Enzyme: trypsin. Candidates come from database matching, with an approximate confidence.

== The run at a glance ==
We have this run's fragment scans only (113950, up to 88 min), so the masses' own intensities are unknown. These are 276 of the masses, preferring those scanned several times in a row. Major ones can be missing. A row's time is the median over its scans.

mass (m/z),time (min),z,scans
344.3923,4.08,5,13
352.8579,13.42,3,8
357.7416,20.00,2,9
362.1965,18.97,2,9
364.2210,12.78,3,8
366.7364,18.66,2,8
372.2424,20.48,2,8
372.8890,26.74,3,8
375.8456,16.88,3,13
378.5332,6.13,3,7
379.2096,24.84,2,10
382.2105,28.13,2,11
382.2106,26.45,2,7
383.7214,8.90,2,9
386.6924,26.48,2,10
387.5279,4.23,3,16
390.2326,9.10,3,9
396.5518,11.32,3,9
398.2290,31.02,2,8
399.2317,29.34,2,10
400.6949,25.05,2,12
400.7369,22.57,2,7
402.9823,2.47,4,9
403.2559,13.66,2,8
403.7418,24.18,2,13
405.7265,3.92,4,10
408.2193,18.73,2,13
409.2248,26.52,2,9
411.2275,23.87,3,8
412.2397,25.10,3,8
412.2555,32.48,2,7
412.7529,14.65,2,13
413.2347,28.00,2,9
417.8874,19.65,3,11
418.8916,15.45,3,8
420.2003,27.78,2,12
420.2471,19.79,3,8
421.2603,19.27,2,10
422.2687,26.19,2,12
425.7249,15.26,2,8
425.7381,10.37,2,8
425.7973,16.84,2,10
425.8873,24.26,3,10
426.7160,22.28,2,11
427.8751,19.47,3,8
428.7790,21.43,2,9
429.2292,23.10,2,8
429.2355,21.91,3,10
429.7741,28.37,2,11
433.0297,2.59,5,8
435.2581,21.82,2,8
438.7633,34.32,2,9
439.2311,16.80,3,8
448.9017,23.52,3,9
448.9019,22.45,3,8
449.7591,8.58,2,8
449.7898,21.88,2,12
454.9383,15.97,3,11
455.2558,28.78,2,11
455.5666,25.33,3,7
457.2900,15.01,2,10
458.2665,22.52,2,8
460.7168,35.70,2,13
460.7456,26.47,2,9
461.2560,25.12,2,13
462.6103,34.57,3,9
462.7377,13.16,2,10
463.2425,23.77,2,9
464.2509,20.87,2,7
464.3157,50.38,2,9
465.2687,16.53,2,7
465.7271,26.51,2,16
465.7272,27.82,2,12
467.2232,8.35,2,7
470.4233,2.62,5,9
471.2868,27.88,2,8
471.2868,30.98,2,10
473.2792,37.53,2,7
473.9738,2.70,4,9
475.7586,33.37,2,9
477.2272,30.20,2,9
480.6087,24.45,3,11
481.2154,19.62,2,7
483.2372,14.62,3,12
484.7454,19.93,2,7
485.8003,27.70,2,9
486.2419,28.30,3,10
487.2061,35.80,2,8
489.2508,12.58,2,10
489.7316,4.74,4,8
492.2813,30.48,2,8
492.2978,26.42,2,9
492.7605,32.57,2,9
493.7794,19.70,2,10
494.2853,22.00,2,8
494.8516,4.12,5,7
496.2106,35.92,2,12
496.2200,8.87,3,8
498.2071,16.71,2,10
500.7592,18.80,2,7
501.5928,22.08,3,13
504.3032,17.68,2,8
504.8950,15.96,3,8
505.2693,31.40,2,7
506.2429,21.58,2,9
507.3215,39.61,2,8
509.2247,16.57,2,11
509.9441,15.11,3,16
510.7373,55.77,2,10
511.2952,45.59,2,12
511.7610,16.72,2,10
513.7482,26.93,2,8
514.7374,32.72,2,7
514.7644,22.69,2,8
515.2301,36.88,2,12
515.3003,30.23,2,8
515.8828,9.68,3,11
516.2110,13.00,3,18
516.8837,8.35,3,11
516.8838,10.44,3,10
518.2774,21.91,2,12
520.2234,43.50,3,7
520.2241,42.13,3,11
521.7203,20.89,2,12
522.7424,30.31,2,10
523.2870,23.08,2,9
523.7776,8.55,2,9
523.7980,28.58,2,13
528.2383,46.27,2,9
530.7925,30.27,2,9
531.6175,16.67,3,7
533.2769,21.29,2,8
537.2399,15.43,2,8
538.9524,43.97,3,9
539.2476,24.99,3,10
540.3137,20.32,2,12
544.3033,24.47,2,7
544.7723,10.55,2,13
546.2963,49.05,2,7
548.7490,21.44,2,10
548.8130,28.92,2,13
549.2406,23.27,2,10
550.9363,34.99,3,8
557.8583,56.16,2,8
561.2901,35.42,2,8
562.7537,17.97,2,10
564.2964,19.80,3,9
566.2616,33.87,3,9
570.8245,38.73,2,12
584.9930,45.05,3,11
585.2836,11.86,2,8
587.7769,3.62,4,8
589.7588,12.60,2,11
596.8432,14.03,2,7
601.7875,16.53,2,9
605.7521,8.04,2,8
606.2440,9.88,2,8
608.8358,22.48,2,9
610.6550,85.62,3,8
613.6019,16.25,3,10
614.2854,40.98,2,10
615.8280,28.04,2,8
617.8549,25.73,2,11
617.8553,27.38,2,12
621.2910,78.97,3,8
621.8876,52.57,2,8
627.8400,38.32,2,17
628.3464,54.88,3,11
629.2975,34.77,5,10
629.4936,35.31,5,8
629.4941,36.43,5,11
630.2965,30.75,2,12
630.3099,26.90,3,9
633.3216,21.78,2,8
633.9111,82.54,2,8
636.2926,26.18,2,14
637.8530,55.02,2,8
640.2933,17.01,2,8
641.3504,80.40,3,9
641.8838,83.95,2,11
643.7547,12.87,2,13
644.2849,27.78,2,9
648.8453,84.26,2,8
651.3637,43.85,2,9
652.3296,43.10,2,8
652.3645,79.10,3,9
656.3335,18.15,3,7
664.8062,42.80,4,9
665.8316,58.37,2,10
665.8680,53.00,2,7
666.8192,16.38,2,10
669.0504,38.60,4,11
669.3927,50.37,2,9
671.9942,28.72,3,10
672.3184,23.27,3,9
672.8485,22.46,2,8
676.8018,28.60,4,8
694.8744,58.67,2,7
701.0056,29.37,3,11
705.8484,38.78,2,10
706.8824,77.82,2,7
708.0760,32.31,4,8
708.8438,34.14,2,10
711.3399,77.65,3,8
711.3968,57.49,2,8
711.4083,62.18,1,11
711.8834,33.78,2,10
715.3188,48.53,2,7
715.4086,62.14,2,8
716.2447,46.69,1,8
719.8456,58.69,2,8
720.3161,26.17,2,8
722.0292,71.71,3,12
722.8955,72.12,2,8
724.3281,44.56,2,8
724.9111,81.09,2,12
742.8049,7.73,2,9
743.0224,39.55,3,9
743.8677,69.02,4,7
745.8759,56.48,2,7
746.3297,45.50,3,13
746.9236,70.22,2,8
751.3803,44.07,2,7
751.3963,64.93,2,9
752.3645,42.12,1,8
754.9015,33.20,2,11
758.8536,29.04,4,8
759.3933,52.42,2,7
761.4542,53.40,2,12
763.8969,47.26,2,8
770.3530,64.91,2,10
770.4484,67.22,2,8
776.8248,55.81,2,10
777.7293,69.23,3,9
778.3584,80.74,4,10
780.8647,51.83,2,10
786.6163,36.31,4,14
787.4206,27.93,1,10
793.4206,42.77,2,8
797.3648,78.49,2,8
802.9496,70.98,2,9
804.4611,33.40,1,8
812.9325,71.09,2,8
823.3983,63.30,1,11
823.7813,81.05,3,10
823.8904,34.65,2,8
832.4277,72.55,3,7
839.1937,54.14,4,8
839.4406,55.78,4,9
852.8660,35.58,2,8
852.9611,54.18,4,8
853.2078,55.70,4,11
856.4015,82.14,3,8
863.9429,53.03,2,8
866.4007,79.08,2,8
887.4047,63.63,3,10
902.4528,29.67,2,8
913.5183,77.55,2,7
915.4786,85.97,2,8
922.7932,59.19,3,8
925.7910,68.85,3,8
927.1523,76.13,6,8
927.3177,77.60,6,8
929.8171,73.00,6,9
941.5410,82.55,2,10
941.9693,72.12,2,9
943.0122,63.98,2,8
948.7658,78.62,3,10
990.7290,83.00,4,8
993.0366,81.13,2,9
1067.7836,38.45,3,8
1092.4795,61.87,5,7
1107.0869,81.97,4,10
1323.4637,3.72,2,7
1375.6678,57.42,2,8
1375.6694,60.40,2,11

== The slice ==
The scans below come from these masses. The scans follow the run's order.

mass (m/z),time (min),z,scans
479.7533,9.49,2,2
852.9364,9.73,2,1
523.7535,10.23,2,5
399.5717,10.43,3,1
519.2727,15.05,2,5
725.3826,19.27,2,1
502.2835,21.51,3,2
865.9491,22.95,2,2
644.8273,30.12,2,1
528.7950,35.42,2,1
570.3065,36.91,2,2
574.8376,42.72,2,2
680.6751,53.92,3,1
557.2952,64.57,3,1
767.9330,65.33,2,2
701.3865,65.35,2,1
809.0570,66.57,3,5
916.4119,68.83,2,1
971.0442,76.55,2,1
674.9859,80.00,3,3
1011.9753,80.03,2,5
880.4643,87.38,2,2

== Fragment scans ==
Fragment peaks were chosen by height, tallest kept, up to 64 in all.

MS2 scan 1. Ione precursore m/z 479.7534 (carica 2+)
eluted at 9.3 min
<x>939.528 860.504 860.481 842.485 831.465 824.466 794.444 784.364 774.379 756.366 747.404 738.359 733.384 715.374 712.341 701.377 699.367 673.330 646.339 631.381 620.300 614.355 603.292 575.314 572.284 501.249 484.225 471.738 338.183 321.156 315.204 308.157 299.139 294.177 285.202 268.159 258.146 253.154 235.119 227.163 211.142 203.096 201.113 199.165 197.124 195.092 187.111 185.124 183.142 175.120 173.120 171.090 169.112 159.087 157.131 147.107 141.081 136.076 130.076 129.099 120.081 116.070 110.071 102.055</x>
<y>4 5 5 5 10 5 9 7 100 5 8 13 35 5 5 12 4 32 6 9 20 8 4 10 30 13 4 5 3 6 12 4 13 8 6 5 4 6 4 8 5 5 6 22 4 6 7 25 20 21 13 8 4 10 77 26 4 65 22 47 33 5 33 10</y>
Interpretation: AITTAYYR
Assignment confidence: 99%
What each peak is: 136.076 (imm(Y)), 175.120 (y1), 321.156 (y2-NH3), 338.183 (y2), 484.225 (y3-NH3), 501.249 (y3), 572.284 (y4), 673.330 (y5), 756.366 (y6-H2O), 774.379 (y6)

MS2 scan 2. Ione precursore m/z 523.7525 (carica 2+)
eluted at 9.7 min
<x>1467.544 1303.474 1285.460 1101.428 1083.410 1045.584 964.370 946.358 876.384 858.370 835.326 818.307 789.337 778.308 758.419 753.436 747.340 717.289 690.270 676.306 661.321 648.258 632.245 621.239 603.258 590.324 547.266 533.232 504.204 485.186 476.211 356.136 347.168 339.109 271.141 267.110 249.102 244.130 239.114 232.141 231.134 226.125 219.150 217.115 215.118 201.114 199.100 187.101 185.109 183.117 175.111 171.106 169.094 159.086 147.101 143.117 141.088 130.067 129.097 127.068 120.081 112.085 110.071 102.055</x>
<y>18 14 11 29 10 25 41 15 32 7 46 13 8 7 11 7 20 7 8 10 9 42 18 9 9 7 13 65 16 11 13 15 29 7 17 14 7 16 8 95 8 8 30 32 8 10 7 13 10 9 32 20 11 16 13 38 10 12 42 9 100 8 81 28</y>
Interpretation: AVEAEWEGR
Assignment confidence: 90%
What each peak is: 102.055 (imm(E)), 143.117 (a2), 215.118 (y2-NH3), 232.141 (y2), 547.266 (y4), 676.306 (y5), 747.340 (y6), 858.370 (y7-H2O), 876.384 (y7)

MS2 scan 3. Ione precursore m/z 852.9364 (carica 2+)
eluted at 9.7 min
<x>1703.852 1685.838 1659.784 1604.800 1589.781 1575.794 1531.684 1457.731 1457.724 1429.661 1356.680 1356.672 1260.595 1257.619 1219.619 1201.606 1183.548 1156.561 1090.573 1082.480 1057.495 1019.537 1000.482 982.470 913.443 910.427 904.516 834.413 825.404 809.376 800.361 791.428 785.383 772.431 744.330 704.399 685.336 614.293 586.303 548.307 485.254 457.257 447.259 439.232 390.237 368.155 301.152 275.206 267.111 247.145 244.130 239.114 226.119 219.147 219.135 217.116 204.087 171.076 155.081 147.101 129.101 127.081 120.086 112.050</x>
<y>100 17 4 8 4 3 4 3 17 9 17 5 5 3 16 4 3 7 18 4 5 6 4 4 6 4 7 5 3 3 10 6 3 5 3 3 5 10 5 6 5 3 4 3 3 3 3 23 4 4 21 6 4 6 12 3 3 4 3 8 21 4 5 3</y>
Interpretation: VFTHEADLSGVTGDKK selected as M+1
Assignment confidence: 99%
What each peak is: 219.147 (a2), 226.119 (int. SGV-H2O), 244.130 (int. SGV), 247.145 (b2), 275.206 (y2), 301.152 (int. GDK), 390.237 (y3), 447.259 (y4), 457.257 (a4), 485.254 (b4), 548.307 (y5), 586.303 (a5), 614.293 (b5), 685.336 (b6), 704.399 (y7), 791.428 (y8), 800.361 (b7), 904.516 (y9), 913.443 (b8), 982.470 (b9-H2O), 1000.482 (b9), 1019.537 (y10), 1057.495 (b10), 1090.573 (y11), 1156.561 (b11), 1201.606 (y12-H2O), 1219.619 (y12), 1257.619 (b12), 1356.672 (y13), 1429.661 (b14), 1457.724 (y14), 1604.800 (y15)

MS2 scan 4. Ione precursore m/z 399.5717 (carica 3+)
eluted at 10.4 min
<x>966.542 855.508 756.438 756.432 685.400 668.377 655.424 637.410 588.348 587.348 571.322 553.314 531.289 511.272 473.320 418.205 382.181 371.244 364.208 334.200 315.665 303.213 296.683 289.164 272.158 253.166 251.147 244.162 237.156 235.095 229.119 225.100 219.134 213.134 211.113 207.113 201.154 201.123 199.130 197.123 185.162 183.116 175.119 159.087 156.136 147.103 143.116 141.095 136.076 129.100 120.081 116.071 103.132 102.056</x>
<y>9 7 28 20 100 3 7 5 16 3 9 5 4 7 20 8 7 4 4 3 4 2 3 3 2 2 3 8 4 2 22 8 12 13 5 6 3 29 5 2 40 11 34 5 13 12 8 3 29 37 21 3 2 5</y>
Interpretation: LVEVAPDGIKR
Assignment confidence: 99%
What each peak is: 102.056 (imm(E)), 175.119 (y1), 185.162 (a2), 201.123 (int. VE-CO), 229.119 (int. VE), 303.213 (y2), 334.200 (y6-H2O++), 473.320 (y4), 571.322 (y5-NH3), 588.348 (y5), 668.377 (y6-NH3), 685.400 (y6), 756.438 (y7), 855.508 (y8), 966.542 (y9-H2O)

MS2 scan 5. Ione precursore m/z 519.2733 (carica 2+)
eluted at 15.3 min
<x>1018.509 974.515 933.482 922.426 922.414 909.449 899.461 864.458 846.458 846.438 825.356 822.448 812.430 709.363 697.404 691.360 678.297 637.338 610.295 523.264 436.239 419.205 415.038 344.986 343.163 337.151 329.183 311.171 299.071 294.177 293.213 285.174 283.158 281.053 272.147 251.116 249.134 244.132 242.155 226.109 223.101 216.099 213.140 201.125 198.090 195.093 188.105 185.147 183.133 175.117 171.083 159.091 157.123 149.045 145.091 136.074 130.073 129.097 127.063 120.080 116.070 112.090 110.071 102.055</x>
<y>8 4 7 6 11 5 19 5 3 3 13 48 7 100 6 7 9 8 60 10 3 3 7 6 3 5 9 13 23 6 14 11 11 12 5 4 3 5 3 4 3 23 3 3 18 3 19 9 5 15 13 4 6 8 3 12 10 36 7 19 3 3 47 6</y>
Interpretation: NTIVSSFNR
Assignment confidence: 99%
What each peak is: 120.080 (imm(F)), 175.117 (y1), 188.105 (a2), 198.090 (b2-H2O), 216.099 (b2), 311.171 (b3-H2O), 329.183 (b3), 419.205 (y3-NH3), 523.264 (y4), 610.295 (y5), 709.363 (y6), 822.448 (y7)

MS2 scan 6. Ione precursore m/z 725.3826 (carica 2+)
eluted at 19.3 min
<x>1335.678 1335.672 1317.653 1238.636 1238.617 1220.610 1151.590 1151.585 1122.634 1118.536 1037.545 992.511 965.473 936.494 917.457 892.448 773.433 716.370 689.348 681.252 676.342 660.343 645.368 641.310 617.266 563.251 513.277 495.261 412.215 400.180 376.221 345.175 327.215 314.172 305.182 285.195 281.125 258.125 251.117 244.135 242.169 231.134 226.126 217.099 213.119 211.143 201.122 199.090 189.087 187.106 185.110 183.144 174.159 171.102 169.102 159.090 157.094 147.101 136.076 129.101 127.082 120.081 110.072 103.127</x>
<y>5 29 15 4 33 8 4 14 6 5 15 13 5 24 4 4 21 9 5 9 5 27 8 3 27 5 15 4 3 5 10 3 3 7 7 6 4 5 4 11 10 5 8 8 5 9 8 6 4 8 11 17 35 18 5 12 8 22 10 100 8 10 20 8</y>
Interpretation: LPSNTYIFHAGTK selected as M+1
Assignment confidence: 99%
What each peak is: 110.072 (imm(H)), 120.081 (imm(F)), 129.101 (y1-H2O), 136.076 (imm(Y)), 211.143 (b2), 231.134 (y2-NH3), 305.182 (y3), 376.221 (y4), 400.180 (int. PSNT), 412.215 (b4), 495.261 (b5-H2O), 513.277 (b5), 563.251 (int. PSNTY), 660.343 (y6), 676.342 (b6), 716.370 (prec-NH3++), 773.433 (y7), 936.494 (b8), 1037.545 (y9), 1151.585 (y10), 1220.610 (y11-H2O), 1238.617 (y11), 1317.653 (y12-H2O), 1335.672 (y12)

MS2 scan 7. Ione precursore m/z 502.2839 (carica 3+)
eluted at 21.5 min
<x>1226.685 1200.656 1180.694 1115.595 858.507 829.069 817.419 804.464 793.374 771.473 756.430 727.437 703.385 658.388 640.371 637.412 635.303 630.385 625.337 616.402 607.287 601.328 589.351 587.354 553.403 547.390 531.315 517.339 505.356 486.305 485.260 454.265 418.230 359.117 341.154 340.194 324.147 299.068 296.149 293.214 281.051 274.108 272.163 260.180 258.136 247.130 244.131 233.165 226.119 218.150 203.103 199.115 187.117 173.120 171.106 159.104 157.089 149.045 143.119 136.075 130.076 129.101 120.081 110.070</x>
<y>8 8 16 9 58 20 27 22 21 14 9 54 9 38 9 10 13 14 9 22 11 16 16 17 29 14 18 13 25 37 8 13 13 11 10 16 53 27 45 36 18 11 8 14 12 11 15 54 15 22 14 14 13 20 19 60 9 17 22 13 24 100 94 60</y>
Interpretation: FIESGISIATPNKK
Assignment confidence: 90%
What each peak is: 120.081 (imm(F)), 233.165 (a2), 272.163 (int. SIA), 486.305 (y4), 587.354 (y5), 658.388 (y6), 771.473 (y7), 858.507 (y8), 1226.685 (y12-H2O)
Probably co-isolated: HWPLDKPVIAEAK (3+), giving 218.150 (y2), 324.147 (b2), 418.230 (y4), 531.315 (y5), 630.385 (y6), 727.437 (y7), 1180.694 (y11)

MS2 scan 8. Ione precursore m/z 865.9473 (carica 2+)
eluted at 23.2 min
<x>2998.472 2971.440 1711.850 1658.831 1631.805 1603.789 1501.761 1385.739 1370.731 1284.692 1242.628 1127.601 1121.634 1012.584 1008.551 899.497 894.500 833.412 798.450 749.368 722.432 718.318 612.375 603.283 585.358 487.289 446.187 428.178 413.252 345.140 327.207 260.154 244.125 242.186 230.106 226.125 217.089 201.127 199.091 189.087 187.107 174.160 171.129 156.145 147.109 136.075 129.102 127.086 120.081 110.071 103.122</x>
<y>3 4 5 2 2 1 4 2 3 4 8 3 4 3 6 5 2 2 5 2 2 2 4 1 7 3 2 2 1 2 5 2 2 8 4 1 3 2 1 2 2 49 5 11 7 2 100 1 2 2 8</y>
Interpretation: VEMKDDLTGEPLVQR selected as M+1
Assignment confidence: 90%
What each peak is: 201.127 (a2), 603.283 (b5), 612.375 (y5), 718.318 (b6), 798.450 (y7), 899.497 (y8), 1012.584 (y9), 1127.601 (y10), 1242.628 (y11), 1370.731 (y12), 1501.761 (y13)
Probably co-isolated: SEQTYINTAHPDLLK (2+), giving 345.140 (b3), 446.187 (b4), 585.358 (y5), 1008.551 (y9), 1121.634 (y10), 1284.692 (y11), 1385.739 (y12)

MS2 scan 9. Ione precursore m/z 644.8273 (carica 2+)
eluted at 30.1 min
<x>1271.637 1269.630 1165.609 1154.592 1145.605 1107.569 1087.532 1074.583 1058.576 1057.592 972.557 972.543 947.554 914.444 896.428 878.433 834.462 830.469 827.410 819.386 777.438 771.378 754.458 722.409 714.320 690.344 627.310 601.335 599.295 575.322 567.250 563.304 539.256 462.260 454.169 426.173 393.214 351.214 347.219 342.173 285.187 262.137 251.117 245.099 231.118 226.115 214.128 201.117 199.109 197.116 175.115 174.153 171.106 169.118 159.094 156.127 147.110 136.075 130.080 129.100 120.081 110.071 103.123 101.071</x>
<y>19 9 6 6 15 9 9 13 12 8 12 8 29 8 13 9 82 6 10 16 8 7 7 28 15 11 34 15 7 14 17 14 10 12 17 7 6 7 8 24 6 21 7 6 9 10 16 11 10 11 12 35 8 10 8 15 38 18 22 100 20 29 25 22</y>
Interpretation: NSDHIFLSLDK
Assignment confidence: 99%
What each peak is: 110.071 (imm(H)), 120.081 (imm(F)), 147.110 (y1), 262.137 (y2), 426.173 (a4), 454.169 (b4), 462.260 (y4), 539.256 (a5), 567.250 (b5), 714.320 (b6), 722.409 (y6), 827.410 (b7), 896.428 (b8-H2O), 914.444 (b8), 972.557 (y8)

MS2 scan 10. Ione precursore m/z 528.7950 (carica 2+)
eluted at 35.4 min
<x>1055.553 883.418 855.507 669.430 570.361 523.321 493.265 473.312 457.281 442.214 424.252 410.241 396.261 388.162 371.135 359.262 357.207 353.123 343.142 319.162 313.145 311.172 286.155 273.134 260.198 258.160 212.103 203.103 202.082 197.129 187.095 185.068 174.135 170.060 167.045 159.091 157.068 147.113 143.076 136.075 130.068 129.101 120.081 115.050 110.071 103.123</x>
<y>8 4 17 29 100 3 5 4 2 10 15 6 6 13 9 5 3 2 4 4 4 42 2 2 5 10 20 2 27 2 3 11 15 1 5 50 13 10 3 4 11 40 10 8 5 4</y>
Interpretation: SNWVPNVIK
Assignment confidence: 99%
What each peak is: 129.101 (y1-H2O), 147.113 (y1), 159.091 (imm(W)), 197.129 (int. VP), 202.082 (b2), 212.103 (int. PN), 258.160 (int. WV-CO), 260.198 (y2), 286.155 (int. WV), 311.172 (int. VPN), 359.262 (y3), 371.135 (b3-NH3), 388.162 (b3), 410.241 (int. VPNV), 473.312 (y4), 570.361 (y5), 669.430 (y6), 855.507 (y7)

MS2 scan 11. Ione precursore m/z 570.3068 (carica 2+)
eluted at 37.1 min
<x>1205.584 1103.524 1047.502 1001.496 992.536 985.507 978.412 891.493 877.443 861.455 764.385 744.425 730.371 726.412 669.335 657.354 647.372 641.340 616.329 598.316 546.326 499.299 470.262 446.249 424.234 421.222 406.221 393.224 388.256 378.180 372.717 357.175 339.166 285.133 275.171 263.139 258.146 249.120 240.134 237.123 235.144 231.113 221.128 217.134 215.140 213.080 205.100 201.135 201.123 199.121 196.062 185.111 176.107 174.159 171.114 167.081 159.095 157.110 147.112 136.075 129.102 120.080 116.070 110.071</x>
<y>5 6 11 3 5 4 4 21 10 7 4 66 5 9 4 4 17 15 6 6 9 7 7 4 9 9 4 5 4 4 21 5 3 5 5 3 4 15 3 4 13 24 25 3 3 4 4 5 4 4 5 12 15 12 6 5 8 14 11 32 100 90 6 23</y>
Interpretation: FTFPTGTLQK
Assignment confidence: 99%
What each peak is: 120.080 (imm(F)), 129.102 (y1-H2O), 147.112 (y1), 215.140 (int. TL), 221.128 (a2), 231.113 (b2-H2O), 249.120 (b2), 258.146 (y2-NH3), 275.171 (y2), 357.175 (int. PTGT), 372.717 (y7++), 378.180 (b3-H2O), 388.256 (y3), 446.249 (y8++), 470.262 (int. PTGTL), 546.326 (y5), 598.316 (int. PTGTLQ), 647.372 (y6), 726.412 (y7-H2O), 744.425 (y7), 891.493 (y8), 992.536 (y9)

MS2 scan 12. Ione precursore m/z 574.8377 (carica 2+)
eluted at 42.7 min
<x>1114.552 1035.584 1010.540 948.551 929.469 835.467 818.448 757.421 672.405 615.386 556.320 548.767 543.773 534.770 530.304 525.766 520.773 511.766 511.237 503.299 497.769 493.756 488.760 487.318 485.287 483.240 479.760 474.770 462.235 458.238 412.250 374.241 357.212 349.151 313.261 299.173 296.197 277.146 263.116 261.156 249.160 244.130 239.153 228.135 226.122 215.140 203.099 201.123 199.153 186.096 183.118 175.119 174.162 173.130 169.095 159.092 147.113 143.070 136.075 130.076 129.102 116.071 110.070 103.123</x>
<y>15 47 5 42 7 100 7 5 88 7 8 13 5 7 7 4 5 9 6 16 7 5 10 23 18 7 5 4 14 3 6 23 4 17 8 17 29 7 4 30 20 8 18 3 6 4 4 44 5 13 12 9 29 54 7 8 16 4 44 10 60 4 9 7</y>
Interpretation: LSLYGQLLNK
Assignment confidence: 99%
What each peak is: 129.102 (y1-H2O), 136.075 (imm(Y)), 147.113 (y1), 173.130 (a2), 201.123 (b2), 228.135 (int. LN), 244.130 (y2-NH3), 261.156 (y2), 296.197 (b3-H2O), 299.173 (int. GQL), 349.151 (int. YGQ), 357.212 (y3-NH3), 374.241 (y3), 462.235 (int. LYGQ), 487.318 (y4), 615.386 (y5), 672.405 (y6), 757.421 (b7-H2O), 818.448 (y7-NH3), 835.467 (y7), 948.551 (y8), 1035.584 (y9)

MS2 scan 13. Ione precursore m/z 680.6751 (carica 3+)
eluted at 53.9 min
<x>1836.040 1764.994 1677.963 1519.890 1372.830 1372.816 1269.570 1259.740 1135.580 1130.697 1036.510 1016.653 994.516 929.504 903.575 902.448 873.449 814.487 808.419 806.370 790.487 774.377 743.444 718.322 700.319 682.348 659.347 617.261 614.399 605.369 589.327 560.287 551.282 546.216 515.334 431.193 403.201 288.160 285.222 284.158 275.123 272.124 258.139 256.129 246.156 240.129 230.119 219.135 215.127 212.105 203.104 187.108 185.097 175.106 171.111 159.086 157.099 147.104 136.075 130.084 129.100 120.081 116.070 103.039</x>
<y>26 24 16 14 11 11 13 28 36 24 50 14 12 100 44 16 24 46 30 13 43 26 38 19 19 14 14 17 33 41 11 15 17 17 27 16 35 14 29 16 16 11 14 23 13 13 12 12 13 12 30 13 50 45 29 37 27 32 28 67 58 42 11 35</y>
Interpretation: VASAFGASDVVYVDVFEHK
Assignment confidence: 90%
What each peak is: 120.081 (imm(F)), 130.084 (y1-NH3), 136.075 (imm(Y)), 171.111 (b2), 560.287 (y4), 659.347 (y5), 774.377 (y6), 806.370 (b9), 873.449 (y7), 1036.510 (y8), 1135.580 (y9)

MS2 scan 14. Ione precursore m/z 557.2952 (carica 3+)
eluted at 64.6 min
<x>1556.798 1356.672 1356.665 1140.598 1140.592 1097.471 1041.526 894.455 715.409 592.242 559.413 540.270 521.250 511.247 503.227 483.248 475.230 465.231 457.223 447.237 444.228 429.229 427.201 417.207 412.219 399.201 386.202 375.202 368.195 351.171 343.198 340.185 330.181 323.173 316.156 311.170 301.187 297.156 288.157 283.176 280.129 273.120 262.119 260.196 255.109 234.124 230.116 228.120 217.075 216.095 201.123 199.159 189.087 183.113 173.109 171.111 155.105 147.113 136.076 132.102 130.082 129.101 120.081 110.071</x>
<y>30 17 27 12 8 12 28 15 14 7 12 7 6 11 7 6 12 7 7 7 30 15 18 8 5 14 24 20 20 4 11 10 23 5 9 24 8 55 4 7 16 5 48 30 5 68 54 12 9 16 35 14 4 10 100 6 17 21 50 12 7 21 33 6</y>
Interpretation: ISISEVFDKFEDIK
Assignment confidence: 99%
What each peak is: 120.081 (imm(F)), 129.101 (y1-H2O), 147.113 (y1), 183.113 (b2-H2O), 201.123 (b2), 260.196 (y2), 288.157 (int. SIS), 894.455 (y7), 1041.526 (y8), 1140.592 (y9), 1356.665 (y11)

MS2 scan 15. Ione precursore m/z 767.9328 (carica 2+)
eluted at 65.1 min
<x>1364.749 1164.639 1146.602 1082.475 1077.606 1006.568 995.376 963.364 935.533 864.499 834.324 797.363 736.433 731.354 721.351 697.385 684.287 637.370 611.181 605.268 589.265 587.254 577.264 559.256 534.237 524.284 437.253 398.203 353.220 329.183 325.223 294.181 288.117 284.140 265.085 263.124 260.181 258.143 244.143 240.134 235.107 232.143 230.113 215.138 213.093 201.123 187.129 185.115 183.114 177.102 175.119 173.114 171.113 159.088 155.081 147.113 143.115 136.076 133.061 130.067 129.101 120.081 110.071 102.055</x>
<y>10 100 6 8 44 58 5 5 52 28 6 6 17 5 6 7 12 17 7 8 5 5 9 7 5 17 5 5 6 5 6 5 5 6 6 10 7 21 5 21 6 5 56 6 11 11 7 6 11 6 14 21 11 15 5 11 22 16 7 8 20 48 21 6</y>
Interpretation: GISISAAAQVLSYVR
Assignment confidence: 99%
What each peak is: 136.076 (imm(Y)), 171.113 (b2), 175.119 (y1), 183.114 (int. IS-H2O), 201.123 (int. IS), 230.113 (int. SAA), 240.134 (b3-H2O), 258.143 (b3), 353.220 (b4-H2O), 437.253 (y3), 524.284 (y4), 637.370 (y5), 736.433 (y6), 864.499 (y7), 935.533 (y8), 1006.568 (y9), 1077.606 (y10), 1164.639 (y11), 1364.749 (y13)

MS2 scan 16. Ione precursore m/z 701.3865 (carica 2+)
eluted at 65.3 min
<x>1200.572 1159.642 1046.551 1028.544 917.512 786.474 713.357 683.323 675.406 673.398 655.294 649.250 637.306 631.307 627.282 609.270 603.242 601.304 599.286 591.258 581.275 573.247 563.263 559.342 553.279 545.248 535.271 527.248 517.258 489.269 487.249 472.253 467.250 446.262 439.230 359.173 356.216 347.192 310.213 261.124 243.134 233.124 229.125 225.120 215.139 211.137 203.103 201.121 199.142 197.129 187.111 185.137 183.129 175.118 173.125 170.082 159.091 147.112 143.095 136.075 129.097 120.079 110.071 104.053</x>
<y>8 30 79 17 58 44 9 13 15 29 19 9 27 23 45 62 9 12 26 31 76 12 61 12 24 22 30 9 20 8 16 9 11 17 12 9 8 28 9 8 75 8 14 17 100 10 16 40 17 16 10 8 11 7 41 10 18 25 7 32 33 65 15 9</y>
Interpretation: ELIEMLNLVAEK
Assignment confidence: 90%
Not ruled out: EIIEMLNLVAEK (5%)
What each peak is for the first candidate: 104.053 (imm(M)), 147.112 (y1), 215.139 (a2), 225.120 (b2-H2O), 243.134 (b2), 347.192 (y3), 356.216 (b3), 359.173 (int. MLN), 446.262 (y4), 467.250 (b4-H2O), 559.342 (y5), 673.398 (y6), 786.474 (y7), 917.512 (y8), 1028.544 (y9-H2O), 1046.551 (y9), 1159.642 (y10)

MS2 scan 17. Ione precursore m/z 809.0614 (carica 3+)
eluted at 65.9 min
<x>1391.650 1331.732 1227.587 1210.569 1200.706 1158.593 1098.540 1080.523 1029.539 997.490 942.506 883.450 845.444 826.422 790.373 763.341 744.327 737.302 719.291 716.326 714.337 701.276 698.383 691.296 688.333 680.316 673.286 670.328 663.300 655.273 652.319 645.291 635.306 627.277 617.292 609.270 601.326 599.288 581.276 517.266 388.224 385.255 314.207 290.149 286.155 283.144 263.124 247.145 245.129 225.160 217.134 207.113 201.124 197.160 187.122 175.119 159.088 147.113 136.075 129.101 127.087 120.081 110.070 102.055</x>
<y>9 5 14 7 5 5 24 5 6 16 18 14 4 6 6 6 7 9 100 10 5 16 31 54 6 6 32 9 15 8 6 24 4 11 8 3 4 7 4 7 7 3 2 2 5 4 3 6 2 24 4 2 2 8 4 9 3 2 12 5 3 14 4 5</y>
Interpretation: YFPELSATDLEESPFPSEPLR selected as M+1
Assignment confidence: 90%
What each peak is: 102.055 (imm(E)), 120.081 (imm(F)), 136.075 (imm(Y)), 175.119 (y1), 283.144 (a2), 385.255 (y3), 601.326 (y5), 635.306 (y11-H2O++), 698.383 (y6), 790.373 (b7-H2O), 845.444 (y7), 942.506 (y8), 1029.539 (y9), 1158.593 (y10)

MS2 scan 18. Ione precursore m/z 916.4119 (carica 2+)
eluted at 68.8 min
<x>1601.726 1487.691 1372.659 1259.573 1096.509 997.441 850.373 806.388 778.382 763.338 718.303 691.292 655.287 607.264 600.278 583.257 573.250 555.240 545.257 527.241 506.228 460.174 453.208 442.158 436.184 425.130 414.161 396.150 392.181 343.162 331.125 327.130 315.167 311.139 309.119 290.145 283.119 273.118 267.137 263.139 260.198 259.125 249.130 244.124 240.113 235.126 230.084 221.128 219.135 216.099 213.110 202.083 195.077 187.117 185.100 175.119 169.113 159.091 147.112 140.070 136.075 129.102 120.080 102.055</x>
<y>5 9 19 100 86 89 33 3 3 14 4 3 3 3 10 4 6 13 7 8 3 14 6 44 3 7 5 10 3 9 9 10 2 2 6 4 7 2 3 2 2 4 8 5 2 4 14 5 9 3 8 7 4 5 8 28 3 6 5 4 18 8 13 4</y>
Interpretation: ETNDLYVFSYFYDR
Assignment confidence: 99%
What each peak is: 102.055 (a1), 120.080 (imm(F)), 136.075 (imm(Y)), 175.119 (y1), 216.099 (int. TN), 263.139 (int. YV), 273.118 (y2-NH3), 290.145 (y2), 311.139 (int. YF), 327.130 (b3-H2O), 331.125 (int. TND), 343.162 (int. NDL), 392.181 (int. DLY), 436.184 (y3-NH3), 442.158 (b4-H2O), 453.208 (y3), 506.228 (int. NDLY), 545.257 (a5), 555.240 (b5-H2O), 573.250 (b5), 583.257 (y4-NH3), 600.278 (y4), 718.303 (b6-H2O), 763.338 (y5), 850.373 (y6), 997.441 (y7), 1096.509 (y8), 1259.573 (y9), 1372.659 (y10), 1487.691 (y11), 1601.726 (y12)

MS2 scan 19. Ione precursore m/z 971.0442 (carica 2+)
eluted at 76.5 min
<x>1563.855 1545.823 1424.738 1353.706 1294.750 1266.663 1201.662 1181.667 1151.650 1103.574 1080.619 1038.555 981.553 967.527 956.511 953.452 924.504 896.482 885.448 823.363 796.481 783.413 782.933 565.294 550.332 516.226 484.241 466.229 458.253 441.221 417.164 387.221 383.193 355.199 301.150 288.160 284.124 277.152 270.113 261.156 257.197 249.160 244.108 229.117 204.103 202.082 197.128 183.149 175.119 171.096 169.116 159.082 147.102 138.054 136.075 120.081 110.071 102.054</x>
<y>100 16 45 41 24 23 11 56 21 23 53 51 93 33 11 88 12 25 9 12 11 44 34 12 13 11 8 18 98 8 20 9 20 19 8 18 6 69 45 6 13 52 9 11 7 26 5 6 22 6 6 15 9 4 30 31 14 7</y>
Interpretation: YLVPGDLTVGQFVYVIR selected as M+2
Assignment confidence: 99%
What each peak is: 120.081 (imm(F)), 136.075 (imm(Y)), 175.119 (y1), 249.160 (a2), 277.152 (b2), 383.193 (int. PGDL), 484.241 (int. PGDLT), 550.332 (y4), 796.481 (y6), 981.553 (y8), 1080.619 (y9), 1181.667 (y10), 1294.750 (y11), 1545.823 (y14-H2O), 1563.855 (y14)

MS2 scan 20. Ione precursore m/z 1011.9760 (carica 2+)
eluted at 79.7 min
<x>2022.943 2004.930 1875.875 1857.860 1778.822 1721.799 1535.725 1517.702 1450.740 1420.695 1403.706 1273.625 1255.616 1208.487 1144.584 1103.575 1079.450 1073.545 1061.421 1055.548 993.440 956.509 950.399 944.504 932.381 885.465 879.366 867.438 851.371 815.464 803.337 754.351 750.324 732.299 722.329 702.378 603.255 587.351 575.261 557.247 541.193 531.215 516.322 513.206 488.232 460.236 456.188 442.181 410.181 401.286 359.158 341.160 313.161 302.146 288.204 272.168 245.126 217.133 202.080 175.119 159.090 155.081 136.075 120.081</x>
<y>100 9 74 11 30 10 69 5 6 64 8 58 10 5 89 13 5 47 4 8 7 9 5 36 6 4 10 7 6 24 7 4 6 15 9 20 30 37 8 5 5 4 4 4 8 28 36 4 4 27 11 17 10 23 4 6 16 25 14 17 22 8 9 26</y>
Interpretation: FPGWDFEAEELDADLLR
Assignment confidence: 99%
What each peak is: 120.081 (imm(F)), 155.081 (int. PG), 159.090 (imm(W)), 175.119 (y1), 217.133 (a2), 245.126 (b2), 288.204 (y2), 341.160 (int. PGW), 401.286 (y3), 456.188 (int. PGWD), 460.236 (a4), 488.232 (b4), 575.261 (a5), 587.351 (y5), 603.255 (b5), 702.378 (y6), 722.329 (a6), 732.299 (int. PGWDFE), 750.324 (b6), 815.464 (y7), 851.371 (a7), 879.366 (b7), 944.504 (y8), 950.399 (b8), 1073.545 (y9), 1079.450 (b9), 1144.584 (y10), 1208.487 (b10), 1255.616 (y11-H2O), 1273.625 (y11), 1420.695 (y12), 1517.702 (y13-H2O), 1535.725 (y13), 1721.799 (y14), 1778.822 (y15), 1857.860 (y16-H2O), 1875.875 (y16), 2022.943 (prec)

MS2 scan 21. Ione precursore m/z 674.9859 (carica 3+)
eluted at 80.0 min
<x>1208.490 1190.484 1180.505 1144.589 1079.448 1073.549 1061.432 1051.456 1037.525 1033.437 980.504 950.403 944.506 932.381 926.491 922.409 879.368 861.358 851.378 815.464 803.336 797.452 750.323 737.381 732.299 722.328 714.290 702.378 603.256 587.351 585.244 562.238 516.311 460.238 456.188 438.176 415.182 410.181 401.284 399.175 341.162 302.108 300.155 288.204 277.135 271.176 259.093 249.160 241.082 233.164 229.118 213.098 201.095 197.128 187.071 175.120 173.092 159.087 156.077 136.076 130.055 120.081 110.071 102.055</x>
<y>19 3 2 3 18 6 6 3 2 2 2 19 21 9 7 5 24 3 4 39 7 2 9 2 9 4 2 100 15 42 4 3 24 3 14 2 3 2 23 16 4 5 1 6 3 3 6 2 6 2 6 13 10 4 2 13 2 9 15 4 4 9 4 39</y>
Same neutral mass as scan 20, in a different charge state and at about the same time. Recurring here: that scan's y2, y3, y5, y6, y7, y8, y9 and y10.
Interpretation: FPGWDFEAEELDADLLR
Assignment confidence: 99%
What each peak is: 102.055 (imm(E)), 120.081 (imm(F)), 175.120 (y1), 187.071 (int. DA), 229.118 (int. LD), 241.082 (int. EE-H2O), 259.093 (int. EE), 271.176 (y2-NH3), 288.204 (y2), 300.155 (int. LDA), 341.162 (int. PGW), 401.284 (y3), 415.182 (int. LDAD), 456.188 (int. PGWD), 516.311 (y4), 585.244 (b5-H2O), 587.351 (y5), 603.256 (b5), 702.378 (y6), 722.328 (a6), 732.299 (int. PGWDFE), 750.323 (b6), 797.452 (y7-H2O), 815.464 (y7), 851.378 (a7), 861.358 (b7-H2O), 879.368 (b7), 922.409 (a8), 926.491 (y8-H2O), 944.506 (y8), 950.403 (b8), 1051.456 (a9), 1061.432 (b9-H2O), 1073.549 (y9), 1079.448 (b9), 1144.589 (y10), 1190.484 (b10-H2O), 1208.490 (b10)

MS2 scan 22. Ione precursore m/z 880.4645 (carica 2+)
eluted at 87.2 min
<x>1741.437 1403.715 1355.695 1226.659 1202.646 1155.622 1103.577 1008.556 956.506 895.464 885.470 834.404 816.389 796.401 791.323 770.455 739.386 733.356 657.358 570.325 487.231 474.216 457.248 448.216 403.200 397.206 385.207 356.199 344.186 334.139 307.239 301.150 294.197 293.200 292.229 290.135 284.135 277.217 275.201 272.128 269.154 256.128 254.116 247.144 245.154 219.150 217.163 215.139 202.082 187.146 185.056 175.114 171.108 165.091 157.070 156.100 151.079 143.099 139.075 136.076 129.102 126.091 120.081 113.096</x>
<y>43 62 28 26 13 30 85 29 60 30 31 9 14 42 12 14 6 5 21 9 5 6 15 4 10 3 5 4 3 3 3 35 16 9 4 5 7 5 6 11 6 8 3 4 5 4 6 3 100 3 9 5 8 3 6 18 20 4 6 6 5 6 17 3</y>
Interpretation: DIKSNVFADLSLYFK
Assignment confidence: 99%
What each peak is: 120.081 (imm(F)), 129.102 (y1-H2O), 136.076 (imm(Y)), 301.150 (int. SNV), 334.139 (int. FAD), 457.248 (y3), 487.231 (b9-NH3++), 570.325 (y4), 657.358 (b6), 770.455 (y6), 885.470 (y7), 956.506 (y8), 1103.577 (b10), 1202.646 (y10), 1403.715 (y12)

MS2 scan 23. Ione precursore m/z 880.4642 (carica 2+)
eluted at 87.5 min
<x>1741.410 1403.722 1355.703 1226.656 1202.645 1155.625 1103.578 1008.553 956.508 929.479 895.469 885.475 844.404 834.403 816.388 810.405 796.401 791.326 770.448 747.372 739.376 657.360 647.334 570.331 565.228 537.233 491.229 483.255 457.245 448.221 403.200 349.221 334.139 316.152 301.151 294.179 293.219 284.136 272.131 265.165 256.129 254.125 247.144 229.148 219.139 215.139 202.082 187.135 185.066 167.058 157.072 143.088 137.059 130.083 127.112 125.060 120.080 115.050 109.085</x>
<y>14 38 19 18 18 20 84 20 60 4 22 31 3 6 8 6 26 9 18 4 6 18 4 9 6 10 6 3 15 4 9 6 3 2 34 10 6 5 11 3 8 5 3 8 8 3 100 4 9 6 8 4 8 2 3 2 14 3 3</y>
The same precursor as scan 22 and at about the same time. The peaks in common include that scan's b10, y3, y4, y6, y7, y8, y10 and y12.
Interpretation: DIKSNVFADLSLYFK
Assignment confidence: 99%
What each peak is: 120.080 (imm(F)), 294.179 (y2), 301.151 (int. SNV), 316.152 (int. DLS), 334.139 (int. FAD), 448.221 (int. SNVF), 457.245 (y3), 570.331 (y4), 657.360 (b6), 770.448 (y6), 885.475 (y7), 956.508 (y8), 1103.578 (b10), 1202.645 (y10), 1403.722 (y12)

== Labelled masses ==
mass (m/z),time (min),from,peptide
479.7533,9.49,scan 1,AITTAYYR
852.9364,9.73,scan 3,VFTHEADLSGVTGDKK selected as M+1
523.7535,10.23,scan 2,AVEAEWEGR
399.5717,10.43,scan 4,LVEVAPDGIKR
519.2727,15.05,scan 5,NTIVSSFNR
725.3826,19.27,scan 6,LPSNTYIFHAGTK selected as M+1
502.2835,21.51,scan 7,FIESGISIATPNKK
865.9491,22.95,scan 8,VEMKDDLTGEPLVQR selected as M+1
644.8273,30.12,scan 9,NSDHIFLSLDK
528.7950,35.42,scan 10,SNWVPNVIK
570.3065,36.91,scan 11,FTFPTGTLQK
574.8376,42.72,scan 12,LSLYGQLLNK
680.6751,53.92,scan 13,VASAFGASDVVYVDVFEHK
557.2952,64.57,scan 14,ISISEVFDKFEDIK
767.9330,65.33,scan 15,GISISAAAQVLSYVR
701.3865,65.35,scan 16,ELIEMLNLVAEK
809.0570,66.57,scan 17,YFPELSATDLEESPFPSEPLR selected as M+1
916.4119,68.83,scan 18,ETNDLYVFSYFYDR
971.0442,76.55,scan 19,YLVPGDLTVGQFVYVIR selected as M+2
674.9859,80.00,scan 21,FPGWDFEAEELDADLLR
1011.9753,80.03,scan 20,FPGWDFEAEELDADLLR
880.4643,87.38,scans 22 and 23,DIKSNVFADLSLYFK